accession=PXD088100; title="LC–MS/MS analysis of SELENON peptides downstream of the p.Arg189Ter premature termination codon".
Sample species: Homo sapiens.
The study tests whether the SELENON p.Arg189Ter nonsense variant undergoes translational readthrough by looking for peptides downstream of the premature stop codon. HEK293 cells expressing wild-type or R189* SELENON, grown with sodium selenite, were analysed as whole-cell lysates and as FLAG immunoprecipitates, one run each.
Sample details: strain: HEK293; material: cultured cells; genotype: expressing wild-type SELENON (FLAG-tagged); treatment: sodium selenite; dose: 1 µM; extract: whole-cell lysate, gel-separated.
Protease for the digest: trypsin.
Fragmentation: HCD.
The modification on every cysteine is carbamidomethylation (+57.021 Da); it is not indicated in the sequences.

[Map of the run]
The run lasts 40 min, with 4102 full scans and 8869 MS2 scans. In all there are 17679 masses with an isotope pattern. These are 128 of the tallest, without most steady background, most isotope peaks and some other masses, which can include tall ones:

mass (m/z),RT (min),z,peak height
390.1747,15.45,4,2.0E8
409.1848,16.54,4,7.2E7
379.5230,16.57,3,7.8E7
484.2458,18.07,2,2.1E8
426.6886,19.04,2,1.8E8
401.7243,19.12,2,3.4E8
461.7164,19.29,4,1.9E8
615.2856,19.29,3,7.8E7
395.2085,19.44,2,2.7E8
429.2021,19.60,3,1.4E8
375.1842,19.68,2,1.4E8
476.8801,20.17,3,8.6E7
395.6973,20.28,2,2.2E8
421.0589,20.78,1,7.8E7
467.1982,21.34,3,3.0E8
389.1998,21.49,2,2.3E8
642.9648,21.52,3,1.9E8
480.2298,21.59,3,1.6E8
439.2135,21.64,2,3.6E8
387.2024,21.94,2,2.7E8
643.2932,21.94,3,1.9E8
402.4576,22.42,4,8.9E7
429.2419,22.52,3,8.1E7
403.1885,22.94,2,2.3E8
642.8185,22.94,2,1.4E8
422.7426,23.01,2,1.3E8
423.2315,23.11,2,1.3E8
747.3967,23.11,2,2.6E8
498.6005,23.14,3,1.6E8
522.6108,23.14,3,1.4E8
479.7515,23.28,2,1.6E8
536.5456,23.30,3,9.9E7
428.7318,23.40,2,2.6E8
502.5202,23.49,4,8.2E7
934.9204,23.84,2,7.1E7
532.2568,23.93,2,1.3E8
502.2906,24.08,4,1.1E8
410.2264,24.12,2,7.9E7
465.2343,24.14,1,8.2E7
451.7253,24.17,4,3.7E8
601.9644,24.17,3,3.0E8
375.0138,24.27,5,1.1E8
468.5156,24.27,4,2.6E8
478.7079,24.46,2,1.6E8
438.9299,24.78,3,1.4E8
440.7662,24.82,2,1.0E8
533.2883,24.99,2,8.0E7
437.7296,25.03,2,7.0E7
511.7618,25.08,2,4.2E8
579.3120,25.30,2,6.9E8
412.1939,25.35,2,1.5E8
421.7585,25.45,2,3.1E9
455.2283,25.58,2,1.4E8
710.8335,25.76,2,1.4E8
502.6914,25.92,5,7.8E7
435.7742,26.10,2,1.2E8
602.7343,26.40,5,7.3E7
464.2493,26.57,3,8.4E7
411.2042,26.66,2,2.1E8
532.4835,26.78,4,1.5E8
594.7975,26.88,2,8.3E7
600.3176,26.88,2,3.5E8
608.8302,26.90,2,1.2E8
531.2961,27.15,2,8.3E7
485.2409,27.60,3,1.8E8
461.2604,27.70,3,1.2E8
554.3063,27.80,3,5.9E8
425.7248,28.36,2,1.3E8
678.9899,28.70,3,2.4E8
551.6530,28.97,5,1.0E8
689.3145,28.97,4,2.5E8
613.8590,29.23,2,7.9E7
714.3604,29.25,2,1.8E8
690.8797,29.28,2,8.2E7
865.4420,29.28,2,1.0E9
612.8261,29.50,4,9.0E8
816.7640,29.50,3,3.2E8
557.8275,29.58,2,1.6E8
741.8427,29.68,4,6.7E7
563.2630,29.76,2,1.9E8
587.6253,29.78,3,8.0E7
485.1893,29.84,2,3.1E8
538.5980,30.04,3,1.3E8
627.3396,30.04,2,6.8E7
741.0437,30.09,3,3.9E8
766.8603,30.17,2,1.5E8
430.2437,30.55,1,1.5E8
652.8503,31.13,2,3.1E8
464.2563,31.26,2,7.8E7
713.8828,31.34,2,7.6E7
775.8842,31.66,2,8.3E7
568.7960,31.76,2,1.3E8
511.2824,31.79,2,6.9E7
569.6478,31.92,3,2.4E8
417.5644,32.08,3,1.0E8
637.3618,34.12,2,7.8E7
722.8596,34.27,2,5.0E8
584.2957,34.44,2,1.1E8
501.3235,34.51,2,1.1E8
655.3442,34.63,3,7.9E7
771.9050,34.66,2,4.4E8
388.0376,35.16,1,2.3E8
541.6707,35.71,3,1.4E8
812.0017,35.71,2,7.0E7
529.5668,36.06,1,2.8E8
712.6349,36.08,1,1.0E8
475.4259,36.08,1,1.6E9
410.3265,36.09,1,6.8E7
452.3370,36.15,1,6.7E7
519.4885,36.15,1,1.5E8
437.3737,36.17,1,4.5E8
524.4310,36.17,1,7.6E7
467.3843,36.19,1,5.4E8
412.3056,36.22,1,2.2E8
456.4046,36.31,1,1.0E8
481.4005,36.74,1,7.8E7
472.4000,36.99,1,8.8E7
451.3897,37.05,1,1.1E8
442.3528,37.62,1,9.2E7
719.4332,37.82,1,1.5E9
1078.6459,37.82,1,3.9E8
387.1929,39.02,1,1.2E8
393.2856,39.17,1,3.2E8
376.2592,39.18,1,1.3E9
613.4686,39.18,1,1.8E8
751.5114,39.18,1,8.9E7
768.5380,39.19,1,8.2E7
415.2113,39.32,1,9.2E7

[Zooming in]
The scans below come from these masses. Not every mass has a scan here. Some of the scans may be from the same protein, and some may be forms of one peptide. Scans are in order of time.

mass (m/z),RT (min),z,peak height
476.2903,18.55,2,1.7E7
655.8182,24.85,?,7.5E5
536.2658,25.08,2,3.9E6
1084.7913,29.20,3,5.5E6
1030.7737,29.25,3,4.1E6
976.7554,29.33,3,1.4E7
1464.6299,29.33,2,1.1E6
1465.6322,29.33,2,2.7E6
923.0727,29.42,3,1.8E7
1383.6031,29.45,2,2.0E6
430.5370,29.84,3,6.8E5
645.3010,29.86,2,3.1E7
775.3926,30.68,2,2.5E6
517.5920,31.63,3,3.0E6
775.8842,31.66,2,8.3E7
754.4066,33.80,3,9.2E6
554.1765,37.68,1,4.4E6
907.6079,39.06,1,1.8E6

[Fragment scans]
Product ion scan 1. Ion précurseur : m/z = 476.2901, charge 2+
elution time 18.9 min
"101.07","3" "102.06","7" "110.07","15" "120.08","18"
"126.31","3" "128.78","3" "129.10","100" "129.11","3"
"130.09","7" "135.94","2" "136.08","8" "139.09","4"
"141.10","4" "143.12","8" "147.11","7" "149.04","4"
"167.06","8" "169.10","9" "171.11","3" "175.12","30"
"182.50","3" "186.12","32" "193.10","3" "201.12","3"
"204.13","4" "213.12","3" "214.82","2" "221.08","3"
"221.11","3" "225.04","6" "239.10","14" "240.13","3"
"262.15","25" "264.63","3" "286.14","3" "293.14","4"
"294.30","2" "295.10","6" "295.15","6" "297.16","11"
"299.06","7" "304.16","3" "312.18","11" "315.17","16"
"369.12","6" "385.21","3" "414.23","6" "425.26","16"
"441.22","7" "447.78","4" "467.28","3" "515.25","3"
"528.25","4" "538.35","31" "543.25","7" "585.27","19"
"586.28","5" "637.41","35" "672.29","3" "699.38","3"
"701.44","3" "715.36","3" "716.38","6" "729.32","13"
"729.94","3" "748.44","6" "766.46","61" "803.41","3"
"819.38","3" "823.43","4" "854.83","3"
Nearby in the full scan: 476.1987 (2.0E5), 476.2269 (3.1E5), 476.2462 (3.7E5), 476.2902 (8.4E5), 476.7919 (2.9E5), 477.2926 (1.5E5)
Top hit: GKEVIIHR
Certainty: 99%
Other contenders: none
Fragment matches: {"102.06": "imm(E)", "110.07": "imm(H)", "129.11": "imm(R)", "169.10": "b2-NH3", "175.12": "y1", "186.12": "b2", "295.15": "y2-NH3", "297.16": "b3-H2O", "312.18": "y2", "315.17": "b3", "414.23": "b4", "425.26": "y3", "447.78": "y7++", "467.28": "parent-H2O++", "538.35": "y4", "637.41": "y5", "748.44": "y6-H2O", "766.46": "y6"}

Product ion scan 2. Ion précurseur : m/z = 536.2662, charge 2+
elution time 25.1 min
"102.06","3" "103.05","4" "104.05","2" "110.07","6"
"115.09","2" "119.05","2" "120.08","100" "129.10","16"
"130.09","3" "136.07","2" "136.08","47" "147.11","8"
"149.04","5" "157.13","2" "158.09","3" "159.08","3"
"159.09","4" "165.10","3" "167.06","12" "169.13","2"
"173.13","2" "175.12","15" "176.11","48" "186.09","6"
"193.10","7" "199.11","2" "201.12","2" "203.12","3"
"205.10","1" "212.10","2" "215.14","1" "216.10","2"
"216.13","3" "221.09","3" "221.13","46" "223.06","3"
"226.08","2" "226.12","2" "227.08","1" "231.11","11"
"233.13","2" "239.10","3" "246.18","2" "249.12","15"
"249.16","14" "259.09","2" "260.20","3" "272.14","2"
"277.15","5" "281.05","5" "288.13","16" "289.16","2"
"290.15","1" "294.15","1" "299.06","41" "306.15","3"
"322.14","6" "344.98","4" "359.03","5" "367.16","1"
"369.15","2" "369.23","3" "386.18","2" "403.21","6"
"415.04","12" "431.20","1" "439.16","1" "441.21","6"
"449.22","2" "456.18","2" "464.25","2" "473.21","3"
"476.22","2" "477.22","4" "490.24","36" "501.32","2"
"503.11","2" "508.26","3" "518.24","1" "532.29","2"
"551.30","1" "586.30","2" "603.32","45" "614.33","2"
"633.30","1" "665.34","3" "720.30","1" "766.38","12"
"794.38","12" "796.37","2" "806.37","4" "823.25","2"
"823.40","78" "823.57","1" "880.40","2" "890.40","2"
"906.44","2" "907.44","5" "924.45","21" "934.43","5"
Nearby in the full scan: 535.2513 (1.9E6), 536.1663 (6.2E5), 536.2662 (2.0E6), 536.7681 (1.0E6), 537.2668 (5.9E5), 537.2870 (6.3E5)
Top hit: FTGYLSNNR
Certainty: 99%
Other contenders: none
Fragment matches: {"120.08": "imm(F)", "136.08": "imm(Y)", "158.09": "y1-NH3", "159.08": "internal TG", "173.13": "internal LS-CO", "175.12": "y1", "193.10": "internal GY-CO", "201.12": "internal LS", "221.09": "internal GY", "221.13": "a2", "231.11": "b2-H2O", "249.12": "b2", "249.16": "internal YL-CO", "272.14": "y2-NH3", "277.15": "internal YL", "288.13": "b3-H2O", "289.16": "y2", "306.15": "b3", "322.14": "internal TGY", "386.18": "y3-NH3", "403.21": "y3", "473.21": "y4-NH3", "490.24": "y4", "586.30": "y5-NH3", "603.32": "y5", "766.38": "y6", "806.37": "y7-NH3", "823.40": "y7", "906.44": "y8-H2O", "924.45": "y8"}

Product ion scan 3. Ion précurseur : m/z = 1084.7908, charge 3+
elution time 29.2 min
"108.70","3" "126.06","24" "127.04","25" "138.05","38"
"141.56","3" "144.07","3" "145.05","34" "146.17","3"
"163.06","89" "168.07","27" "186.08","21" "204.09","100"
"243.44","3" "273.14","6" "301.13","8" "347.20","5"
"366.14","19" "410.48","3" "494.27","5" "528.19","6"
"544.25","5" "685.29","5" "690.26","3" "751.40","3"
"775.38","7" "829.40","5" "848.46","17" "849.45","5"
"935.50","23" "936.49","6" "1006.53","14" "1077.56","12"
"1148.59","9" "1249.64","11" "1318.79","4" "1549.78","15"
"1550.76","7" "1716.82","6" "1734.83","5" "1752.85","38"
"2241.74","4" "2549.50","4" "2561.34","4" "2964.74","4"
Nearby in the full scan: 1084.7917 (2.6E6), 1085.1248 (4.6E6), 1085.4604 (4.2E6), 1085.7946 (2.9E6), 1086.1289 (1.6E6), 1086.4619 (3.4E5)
Top hit: N(HexNAc2Hex8)WTAAASPSAVFATR
Certainty: 90%
Other contenders: none
Fragment matches: {"138.05": "HexNAc fragment oxonium", "144.07": "HexNAc fragment oxonium", "168.07": "HexNAc-2H2O oxonium", "186.08": "HexNAc-H2O oxonium", "204.09": "HexNAc oxonium", "273.14": "a2", "301.13": "b2", "347.20": "y3", "366.14": "HexHexNAc oxonium", "494.27": "y4", "528.19": "Hex2HexNAc oxonium", "544.25": "b5", "685.29": "b7-NH3", "751.40": "y7", "775.38": "Y0++", "848.46": "y8", "935.50": "y9", "1006.53": "y10", "1077.56": "y11", "1148.59": "y12", "1249.64": "y13", "1549.78": "Y0", "1752.85": "Y1"}

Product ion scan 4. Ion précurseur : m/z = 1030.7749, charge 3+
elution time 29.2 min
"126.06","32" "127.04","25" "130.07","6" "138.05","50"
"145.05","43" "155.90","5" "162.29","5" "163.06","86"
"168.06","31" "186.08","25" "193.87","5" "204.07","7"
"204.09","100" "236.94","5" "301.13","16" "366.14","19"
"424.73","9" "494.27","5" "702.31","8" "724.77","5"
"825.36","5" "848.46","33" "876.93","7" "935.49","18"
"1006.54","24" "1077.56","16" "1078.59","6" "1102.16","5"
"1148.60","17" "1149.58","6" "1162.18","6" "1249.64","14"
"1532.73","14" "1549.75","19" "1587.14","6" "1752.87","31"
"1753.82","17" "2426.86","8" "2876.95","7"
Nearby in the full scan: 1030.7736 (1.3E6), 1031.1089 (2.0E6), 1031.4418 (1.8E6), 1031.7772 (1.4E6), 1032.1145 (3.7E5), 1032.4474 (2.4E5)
Top hit: N(HexNAc2Hex7)WTAAASPSAVFATR
Certainty: 90%
Other contenders: none
Fragment matches: {"138.05": "HexNAc fragment oxonium", "168.06": "HexNAc-2H2O oxonium", "186.08": "HexNAc-H2O oxonium", "204.09": "HexNAc oxonium", "301.13": "b2", "366.14": "HexHexNAc oxonium", "424.73": "y8++", "494.27": "y4", "702.31": "b7", "848.46": "y8", "876.93": "Y1++", "935.49": "y9", "1006.54": "y10", "1077.56": "y11", "1148.60": "y12", "1249.64": "y13", "1549.75": "Y0", "1752.87": "Y1"}

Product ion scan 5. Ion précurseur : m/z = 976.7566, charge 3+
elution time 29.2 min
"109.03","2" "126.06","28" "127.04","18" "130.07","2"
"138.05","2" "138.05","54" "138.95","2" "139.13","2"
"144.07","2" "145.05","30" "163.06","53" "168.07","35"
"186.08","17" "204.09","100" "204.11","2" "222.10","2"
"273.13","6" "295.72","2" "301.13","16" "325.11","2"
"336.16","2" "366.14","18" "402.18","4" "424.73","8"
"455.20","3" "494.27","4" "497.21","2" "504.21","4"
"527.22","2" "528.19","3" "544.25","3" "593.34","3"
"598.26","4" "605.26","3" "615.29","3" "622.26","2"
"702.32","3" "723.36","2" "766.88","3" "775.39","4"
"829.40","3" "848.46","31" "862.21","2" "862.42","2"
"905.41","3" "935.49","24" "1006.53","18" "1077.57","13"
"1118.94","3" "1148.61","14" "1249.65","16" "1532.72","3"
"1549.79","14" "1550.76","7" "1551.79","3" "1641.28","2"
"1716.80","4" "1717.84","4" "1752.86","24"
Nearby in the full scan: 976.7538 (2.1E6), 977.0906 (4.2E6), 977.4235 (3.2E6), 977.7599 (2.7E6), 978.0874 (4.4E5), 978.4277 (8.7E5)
Top hit: N(HexNAc2Hex6)WTAAASPSAVFATR
Certainty: 90%
Other contenders: none
Fragment matches: {"138.05": "HexNAc fragment oxonium", "144.07": "HexNAc fragment oxonium", "168.07": "HexNAc-2H2O oxonium", "186.08": "HexNAc-H2O oxonium", "204.09": "HexNAc oxonium", "273.13": "a2", "301.13": "b2", "366.14": "HexHexNAc oxonium", "402.18": "b3", "424.73": "y8++", "455.20": "b4-H2O", "494.27": "y4", "527.22": "b5-NH3", "528.19": "Hex2HexNAc oxonium", "544.25": "b5", "593.34": "y5", "598.26": "b6-NH3", "615.29": "b6", "702.32": "b7", "775.39": "Y0++", "848.46": "y8", "935.49": "y9", "1006.53": "y10", "1077.57": "y11", "1148.61": "y12", "1249.65": "y13", "1549.79": "Y0", "1752.86": "Y1"}

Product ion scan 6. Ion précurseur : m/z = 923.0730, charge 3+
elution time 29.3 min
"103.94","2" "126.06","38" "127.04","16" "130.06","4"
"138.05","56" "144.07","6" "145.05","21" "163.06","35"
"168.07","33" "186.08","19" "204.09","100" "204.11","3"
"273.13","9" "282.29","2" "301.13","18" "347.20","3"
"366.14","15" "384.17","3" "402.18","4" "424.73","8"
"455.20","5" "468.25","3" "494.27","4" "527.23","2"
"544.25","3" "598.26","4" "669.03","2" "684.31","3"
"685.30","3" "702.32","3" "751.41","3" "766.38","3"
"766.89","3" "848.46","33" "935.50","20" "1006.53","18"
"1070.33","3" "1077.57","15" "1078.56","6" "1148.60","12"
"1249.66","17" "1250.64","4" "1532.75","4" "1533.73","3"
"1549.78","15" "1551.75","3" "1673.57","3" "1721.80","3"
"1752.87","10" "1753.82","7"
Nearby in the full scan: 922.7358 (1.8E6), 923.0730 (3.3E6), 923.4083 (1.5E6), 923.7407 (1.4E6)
Top hit: N(HexNAc2Hex5)WTAAASPSAVFATR picked at isotope +1
Certainty: 90%
Other contenders: none
Fragment matches: {"138.05": "HexNAc fragment oxonium", "144.07": "HexNAc fragment oxonium", "168.07": "HexNAc-2H2O oxonium", "186.08": "HexNAc-H2O oxonium", "204.09": "HexNAc oxonium", "273.13": "a2", "301.13": "b2", "347.20": "y3", "366.14": "HexHexNAc oxonium", "384.17": "b3-H2O", "402.18": "b3", "424.73": "y8++", "455.20": "b4-H2O", "468.25": "y9++", "494.27": "y4", "527.23": "b5-NH3", "544.25": "b5", "598.26": "b6-NH3", "684.31": "b7-H2O", "685.30": "b7-NH3", "702.32": "b7", "751.41": "y7", "848.46": "y8", "935.50": "y9", "1006.53": "y10", "1077.57": "y11", "1148.60": "y12", "1249.66": "y13", "1549.78": "Y0", "1752.87": "Y1"}

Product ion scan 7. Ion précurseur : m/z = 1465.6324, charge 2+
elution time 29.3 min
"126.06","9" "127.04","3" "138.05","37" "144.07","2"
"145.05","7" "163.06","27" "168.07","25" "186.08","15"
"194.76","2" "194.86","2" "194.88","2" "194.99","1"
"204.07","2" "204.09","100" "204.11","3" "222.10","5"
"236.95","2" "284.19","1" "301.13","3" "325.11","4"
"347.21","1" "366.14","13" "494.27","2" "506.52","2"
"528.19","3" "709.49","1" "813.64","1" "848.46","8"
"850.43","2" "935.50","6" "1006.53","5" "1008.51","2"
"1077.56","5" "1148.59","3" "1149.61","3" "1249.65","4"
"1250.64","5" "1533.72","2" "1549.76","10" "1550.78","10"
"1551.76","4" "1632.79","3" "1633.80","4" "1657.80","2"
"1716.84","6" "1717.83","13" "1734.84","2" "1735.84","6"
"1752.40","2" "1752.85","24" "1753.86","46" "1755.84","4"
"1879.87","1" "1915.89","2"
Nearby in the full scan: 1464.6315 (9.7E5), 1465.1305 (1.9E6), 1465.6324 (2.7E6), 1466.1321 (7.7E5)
Top hit: N(HexNAc2Hex6)WTAAASPSAVFATR picked at isotope +2
Certainty: 90%
Other contenders: none
Fragment matches: {"138.05": "HexNAc fragment oxonium", "144.07": "HexNAc fragment oxonium", "168.07": "HexNAc-2H2O oxonium", "186.08": "HexNAc-H2O oxonium", "204.09": "HexNAc oxonium", "301.13": "b2", "347.21": "y3", "366.14": "HexHexNAc oxonium", "494.27": "y4", "528.19": "Hex2HexNAc oxonium", "848.46": "y8", "935.50": "y9", "1006.53": "y10", "1077.56": "y11", "1148.59": "y12", "1249.65": "y13", "1549.76": "Y0", "1550.78": "Y0 13C", "1752.85": "Y1", "1753.86": "Y1 13C"}

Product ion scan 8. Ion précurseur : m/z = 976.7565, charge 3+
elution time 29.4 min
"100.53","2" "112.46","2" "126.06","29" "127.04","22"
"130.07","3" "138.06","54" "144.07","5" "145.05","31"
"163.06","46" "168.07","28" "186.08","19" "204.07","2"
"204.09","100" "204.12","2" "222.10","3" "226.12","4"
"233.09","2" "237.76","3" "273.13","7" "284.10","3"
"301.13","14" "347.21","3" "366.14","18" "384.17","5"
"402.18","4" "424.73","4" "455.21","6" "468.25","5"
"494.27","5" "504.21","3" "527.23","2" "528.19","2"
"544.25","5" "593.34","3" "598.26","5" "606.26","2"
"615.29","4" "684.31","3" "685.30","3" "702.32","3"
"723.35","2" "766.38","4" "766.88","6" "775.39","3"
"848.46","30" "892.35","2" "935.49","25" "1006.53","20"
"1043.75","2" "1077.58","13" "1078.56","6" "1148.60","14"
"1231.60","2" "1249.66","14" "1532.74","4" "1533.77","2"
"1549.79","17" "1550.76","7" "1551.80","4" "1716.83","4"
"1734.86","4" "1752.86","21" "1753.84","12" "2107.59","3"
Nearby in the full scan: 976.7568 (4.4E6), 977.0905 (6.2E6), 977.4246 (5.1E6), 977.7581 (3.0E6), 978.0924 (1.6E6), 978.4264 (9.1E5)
Top hit: N(HexNAc2Hex6)WTAAASPSAVFATR
Certainty: 90%
Other contenders: none
Fragment matches: {"138.06": "HexNAc fragment oxonium", "144.07": "HexNAc fragment oxonium", "168.07": "HexNAc-2H2O oxonium", "186.08": "HexNAc-H2O oxonium", "204.09": "HexNAc oxonium", "273.13": "a2", "284.10": "b2-NH3", "301.13": "b2", "347.21": "y3", "366.14": "HexHexNAc oxonium", "384.17": "b3-H2O", "402.18": "b3", "424.73": "y8++", "455.21": "b4-H2O", "468.25": "y9++", "494.27": "y4", "527.23": "b5-NH3", "528.19": "Hex2HexNAc oxonium", "544.25": "b5", "593.34": "y5", "598.26": "b6-NH3", "615.29": "b6", "684.31": "b7-H2O", "685.30": "b7-NH3", "702.32": "b7", "775.39": "Y0++", "848.46": "y8", "935.49": "y9", "1006.53": "y10", "1077.58": "y11", "1148.60": "y12", "1249.66": "y13", "1549.79": "Y0", "1752.86": "Y1"}

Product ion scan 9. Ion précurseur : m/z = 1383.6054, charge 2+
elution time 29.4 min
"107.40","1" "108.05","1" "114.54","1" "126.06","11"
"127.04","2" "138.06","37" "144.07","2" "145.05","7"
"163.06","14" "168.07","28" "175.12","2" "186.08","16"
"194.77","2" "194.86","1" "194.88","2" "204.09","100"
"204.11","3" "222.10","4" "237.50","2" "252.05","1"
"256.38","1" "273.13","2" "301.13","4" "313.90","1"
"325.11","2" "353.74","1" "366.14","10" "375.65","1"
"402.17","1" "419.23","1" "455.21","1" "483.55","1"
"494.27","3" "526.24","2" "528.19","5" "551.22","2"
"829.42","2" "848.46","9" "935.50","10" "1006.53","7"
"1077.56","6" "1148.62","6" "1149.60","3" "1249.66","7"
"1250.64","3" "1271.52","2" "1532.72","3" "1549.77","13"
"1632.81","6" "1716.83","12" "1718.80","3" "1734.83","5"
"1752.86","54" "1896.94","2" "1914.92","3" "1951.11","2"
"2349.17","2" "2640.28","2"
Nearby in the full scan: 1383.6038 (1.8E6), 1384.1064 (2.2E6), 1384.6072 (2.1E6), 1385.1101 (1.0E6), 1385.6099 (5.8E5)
Top hit: N(HexNAc2Hex5)WTAAASPSAVFATR
Certainty: 90%
Other contenders: none
Fragment matches: {"138.06": "HexNAc fragment oxonium", "144.07": "HexNAc fragment oxonium", "168.07": "HexNAc-2H2O oxonium", "175.12": "y1", "186.08": "HexNAc-H2O oxonium", "204.09": "HexNAc oxonium", "273.13": "a2", "301.13": "b2", "366.14": "HexHexNAc oxonium", "402.17": "b3", "455.21": "b4-H2O", "494.27": "y4", "526.24": "b5-H2O", "528.19": "Hex2HexNAc oxonium", "848.46": "y8", "935.50": "y9", "1006.53": "y10", "1077.56": "y11", "1148.62": "y12", "1249.66": "y13", "1549.77": "Y0", "1752.86": "Y1"}

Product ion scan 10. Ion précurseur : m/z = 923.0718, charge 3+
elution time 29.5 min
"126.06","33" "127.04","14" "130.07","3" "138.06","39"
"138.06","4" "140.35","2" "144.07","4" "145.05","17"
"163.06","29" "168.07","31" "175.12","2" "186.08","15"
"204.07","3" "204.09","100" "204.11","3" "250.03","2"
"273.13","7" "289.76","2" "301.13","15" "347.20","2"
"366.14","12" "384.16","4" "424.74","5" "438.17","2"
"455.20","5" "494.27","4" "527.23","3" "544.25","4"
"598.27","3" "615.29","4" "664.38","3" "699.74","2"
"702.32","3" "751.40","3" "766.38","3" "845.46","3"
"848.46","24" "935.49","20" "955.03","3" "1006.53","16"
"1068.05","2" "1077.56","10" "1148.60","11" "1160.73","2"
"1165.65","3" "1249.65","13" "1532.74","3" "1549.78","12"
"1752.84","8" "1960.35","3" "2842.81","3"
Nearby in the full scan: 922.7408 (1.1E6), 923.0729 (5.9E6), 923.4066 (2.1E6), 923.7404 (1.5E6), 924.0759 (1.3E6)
Top hit: N(HexNAc2Hex5)WTAAASPSAVFATR picked at isotope +1
Certainty: 90%
Other contenders: none
Fragment matches: {"138.06": "HexNAc fragment oxonium", "144.07": "HexNAc fragment oxonium", "168.07": "HexNAc-2H2O oxonium", "175.12": "y1", "186.08": "HexNAc-H2O oxonium", "204.09": "HexNAc oxonium", "273.13": "a2", "301.13": "b2", "347.20": "y3", "366.14": "HexHexNAc oxonium", "384.16": "b3-H2O", "424.74": "y8++", "455.20": "b4-H2O", "494.27": "y4", "527.23": "b5-NH3", "544.25": "b5", "598.27": "b6-NH3", "615.29": "b6", "664.38": "y6", "702.32": "b7", "751.40": "y7", "848.46": "y8", "935.49": "y9", "1006.53": "y10", "1077.56": "y11", "1148.60": "y12", "1249.65": "y13", "1549.78": "Y0", "1752.84": "Y1"}

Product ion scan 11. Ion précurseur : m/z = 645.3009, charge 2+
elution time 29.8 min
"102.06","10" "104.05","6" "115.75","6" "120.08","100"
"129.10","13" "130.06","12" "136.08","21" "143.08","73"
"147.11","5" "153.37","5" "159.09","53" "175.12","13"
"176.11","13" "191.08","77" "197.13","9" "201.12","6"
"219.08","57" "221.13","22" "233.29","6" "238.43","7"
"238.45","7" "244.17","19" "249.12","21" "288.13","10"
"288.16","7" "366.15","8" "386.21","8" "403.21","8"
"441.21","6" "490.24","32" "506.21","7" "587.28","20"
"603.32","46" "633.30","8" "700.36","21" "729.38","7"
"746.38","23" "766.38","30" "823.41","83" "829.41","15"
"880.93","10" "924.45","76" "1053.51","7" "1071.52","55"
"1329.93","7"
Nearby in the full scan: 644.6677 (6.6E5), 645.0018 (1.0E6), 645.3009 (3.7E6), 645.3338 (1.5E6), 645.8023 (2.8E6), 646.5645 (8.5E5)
Compared with scan 2, the neutral mass is about 218.07 Da heavier. Shared peaks include scan 2's y1, y3, y4, y5, y6, y7 and y8.
Top hit: SMFTGYLSNNR
Certainty: 99%
Other contenders: none
Fragment matches: {"104.05": "imm(M)", "120.08": "imm(F)", "136.08": "imm(Y)", "175.12": "y1", "191.08": "a2", "201.12": "internal LS", "219.08": "b2", "221.13": "internal FT-CO", "249.12": "internal FT", "366.15": "b3", "403.21": "y3", "490.24": "y4", "506.21": "b5-H2O", "603.32": "y5", "766.38": "y6", "823.41": "y7", "924.45": "y8", "1053.51": "y9-H2O", "1071.52": "y9"}

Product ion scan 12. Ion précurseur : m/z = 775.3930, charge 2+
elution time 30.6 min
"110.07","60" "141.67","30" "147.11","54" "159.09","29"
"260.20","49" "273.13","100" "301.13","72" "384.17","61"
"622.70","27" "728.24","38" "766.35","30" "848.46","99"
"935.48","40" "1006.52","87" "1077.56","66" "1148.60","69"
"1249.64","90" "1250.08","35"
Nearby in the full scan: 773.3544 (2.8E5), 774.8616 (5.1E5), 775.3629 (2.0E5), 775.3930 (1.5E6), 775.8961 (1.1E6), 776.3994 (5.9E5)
Top hit: NWTAAASPSAVFATR
Certainty: 90%
Other contenders: none
Fragment matches: {"159.09": "imm(W)", "273.13": "a2", "301.13": "b2", "384.17": "b3-H2O", "848.46": "y8", "935.48": "y9", "1006.52": "y10", "1077.56": "y11", "1148.60": "y12", "1249.64": "y13"}

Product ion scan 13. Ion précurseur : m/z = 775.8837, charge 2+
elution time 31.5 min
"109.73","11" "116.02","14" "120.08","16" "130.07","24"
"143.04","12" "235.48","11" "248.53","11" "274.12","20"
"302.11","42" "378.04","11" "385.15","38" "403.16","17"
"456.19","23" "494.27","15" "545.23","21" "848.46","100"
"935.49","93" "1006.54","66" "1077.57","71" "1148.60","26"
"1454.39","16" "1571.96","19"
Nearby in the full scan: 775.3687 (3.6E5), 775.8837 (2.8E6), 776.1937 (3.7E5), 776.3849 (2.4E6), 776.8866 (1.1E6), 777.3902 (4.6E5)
Relative to scan 12, this peptide measures about 0.98 Da heavier. Shared peaks include that scan's y8, y9, y10, y11 and y12. Moved by the same mass: that scan's b2 to 302.11.
Top hit: N(deam)WTAAASPSAVFATR
Certainty: 98%
Other contenders: none
Fragment matches: {"120.08": "imm(F)", "274.12": "a2", "302.11": "b2", "385.15": "b3-H2O", "403.16": "b3", "456.19": "b4-H2O", "494.27": "y4", "545.23": "b5", "848.46": "y8", "935.49": "y9", "1006.54": "y10", "1077.57": "y11", "1148.60": "y12"}

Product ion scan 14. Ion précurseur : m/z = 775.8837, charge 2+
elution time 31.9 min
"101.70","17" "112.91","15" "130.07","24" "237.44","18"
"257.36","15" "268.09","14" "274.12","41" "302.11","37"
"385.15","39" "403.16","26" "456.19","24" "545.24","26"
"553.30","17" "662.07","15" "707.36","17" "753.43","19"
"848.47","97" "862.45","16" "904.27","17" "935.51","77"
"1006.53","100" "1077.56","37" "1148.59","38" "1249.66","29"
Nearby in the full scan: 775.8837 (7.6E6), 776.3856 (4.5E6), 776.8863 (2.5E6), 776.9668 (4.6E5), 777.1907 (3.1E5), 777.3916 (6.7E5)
The same precursor as scan 13 and at about the same time. Recurring here: that scan's b2, b3, b5, y8, y9, y10, y11 and y12.
Top hit: N(deam)WTAAASPSAVFATR
Certainty: 90%
Other contenders: none
Fragment matches: {"274.12": "a2", "302.11": "b2", "385.15": "b3-H2O", "403.16": "b3", "456.19": "b4-H2O", "545.24": "b5", "848.47": "y8", "935.51": "y9", "1006.53": "y10", "1077.56": "y11", "1148.59": "y12", "1249.66": "y13"}

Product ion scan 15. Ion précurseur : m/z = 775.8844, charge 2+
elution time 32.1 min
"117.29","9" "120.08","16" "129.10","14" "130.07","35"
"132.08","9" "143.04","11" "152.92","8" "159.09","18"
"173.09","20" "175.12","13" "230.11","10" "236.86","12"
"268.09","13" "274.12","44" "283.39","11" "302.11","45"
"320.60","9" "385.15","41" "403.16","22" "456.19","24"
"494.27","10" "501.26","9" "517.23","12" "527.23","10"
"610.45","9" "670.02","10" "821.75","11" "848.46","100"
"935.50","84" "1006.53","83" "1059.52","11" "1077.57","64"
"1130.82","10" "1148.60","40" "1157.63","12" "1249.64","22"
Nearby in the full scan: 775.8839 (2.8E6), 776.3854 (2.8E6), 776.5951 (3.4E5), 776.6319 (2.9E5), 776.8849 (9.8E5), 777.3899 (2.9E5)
Same precursor as scan 13. The peaks in common include scan 13's b2, b3, y4, y8, y9, y10, y11 and y12.
Top hit: N(deam)WTAAASPSAVFATR
Certainty: 90%
Other contenders: none
Fragment matches: {"120.08": "imm(F)", "159.09": "imm(W)", "173.09": "internal TA", "175.12": "y1", "274.12": "a2", "302.11": "b2", "385.15": "b3-H2O", "403.16": "b3", "456.19": "b4-H2O", "494.27": "y4", "527.23": "b5-H2O", "848.46": "y8", "935.50": "y9", "1006.53": "y10", "1077.57": "y11", "1148.60": "y12", "1249.64": "y13"}

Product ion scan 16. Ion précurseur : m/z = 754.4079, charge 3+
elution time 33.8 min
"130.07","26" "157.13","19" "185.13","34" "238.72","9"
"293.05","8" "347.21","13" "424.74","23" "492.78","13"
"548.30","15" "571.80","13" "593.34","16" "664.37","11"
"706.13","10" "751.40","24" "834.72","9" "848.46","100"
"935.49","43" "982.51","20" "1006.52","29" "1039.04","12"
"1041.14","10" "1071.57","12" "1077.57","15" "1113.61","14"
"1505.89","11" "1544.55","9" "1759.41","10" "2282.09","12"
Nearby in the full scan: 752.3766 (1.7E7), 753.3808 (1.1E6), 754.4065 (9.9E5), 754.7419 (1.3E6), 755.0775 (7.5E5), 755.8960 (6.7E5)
Relative to scan 15, this peptide measures about 710.45 Da heavier. The peaks in common include scan 15's y8, y9, y10 and y11. Shifted by that mass: scan 15's b3 to 1113.61 (b10 here).
Top hit: LALSGLRN(deam)WTAAASPSAVFATR
Certainty: 90%
Other contenders: none
Fragment matches: {"157.13": "a2", "185.13": "b2", "347.21": "y3", "424.74": "y8++", "548.30": "b10-H2O++", "593.34": "y5", "664.37": "y6", "751.40": "y7", "848.46": "y8", "935.49": "y9", "982.51": "y19++", "1006.52": "y10", "1039.04": "y20++", "1077.57": "y11", "1113.61": "b10"}

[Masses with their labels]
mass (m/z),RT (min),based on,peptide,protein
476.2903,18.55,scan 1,GKEVIIHR,SELENON
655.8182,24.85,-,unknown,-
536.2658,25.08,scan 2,FTGYLSNNR,SELENON
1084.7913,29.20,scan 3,N(HexNAc2Hex8)WTAAASPSAVFATR,SELENON
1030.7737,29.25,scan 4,N(HexNAc2Hex7)WTAAASPSAVFATR,SELENON
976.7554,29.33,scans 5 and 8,N(HexNAc2Hex6)WTAAASPSAVFATR,SELENON
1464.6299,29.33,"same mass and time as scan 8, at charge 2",N(HexNAc2Hex6)WTAAASPSAVFATR,SELENON
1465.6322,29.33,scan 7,N(HexNAc2Hex6)WTAAASPSAVFATR picked at isotope +2,SELENON
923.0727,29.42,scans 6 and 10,N(HexNAc2Hex5)WTAAASPSAVFATR picked at isotope +1,SELENON
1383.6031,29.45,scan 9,N(HexNAc2Hex5)WTAAASPSAVFATR,SELENON
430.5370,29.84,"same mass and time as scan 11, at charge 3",SMFTGYLSNNR,SELENON
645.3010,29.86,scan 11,SMFTGYLSNNR,SELENON
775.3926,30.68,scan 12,NWTAAASPSAVFATR,SELENON
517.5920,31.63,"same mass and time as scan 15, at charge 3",N(deam)WTAAASPSAVFATR,SELENON
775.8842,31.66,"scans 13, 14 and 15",N(deam)WTAAASPSAVFATR,SELENON
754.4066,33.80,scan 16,LALSGLRN(deam)WTAAASPSAVFATR,SELENON
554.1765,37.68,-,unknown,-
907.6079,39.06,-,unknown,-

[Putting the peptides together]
- Scans 1, 2, 3, 4, 5, 6, 7, 8, 9, 10, 11, 12, 13, 14, 15 and 16: 5 peptides of Selenoprotein N (SELENON, Q9NZV5). These scans cover residues 183-204, 229-239 and 247-254 of its 590 residues.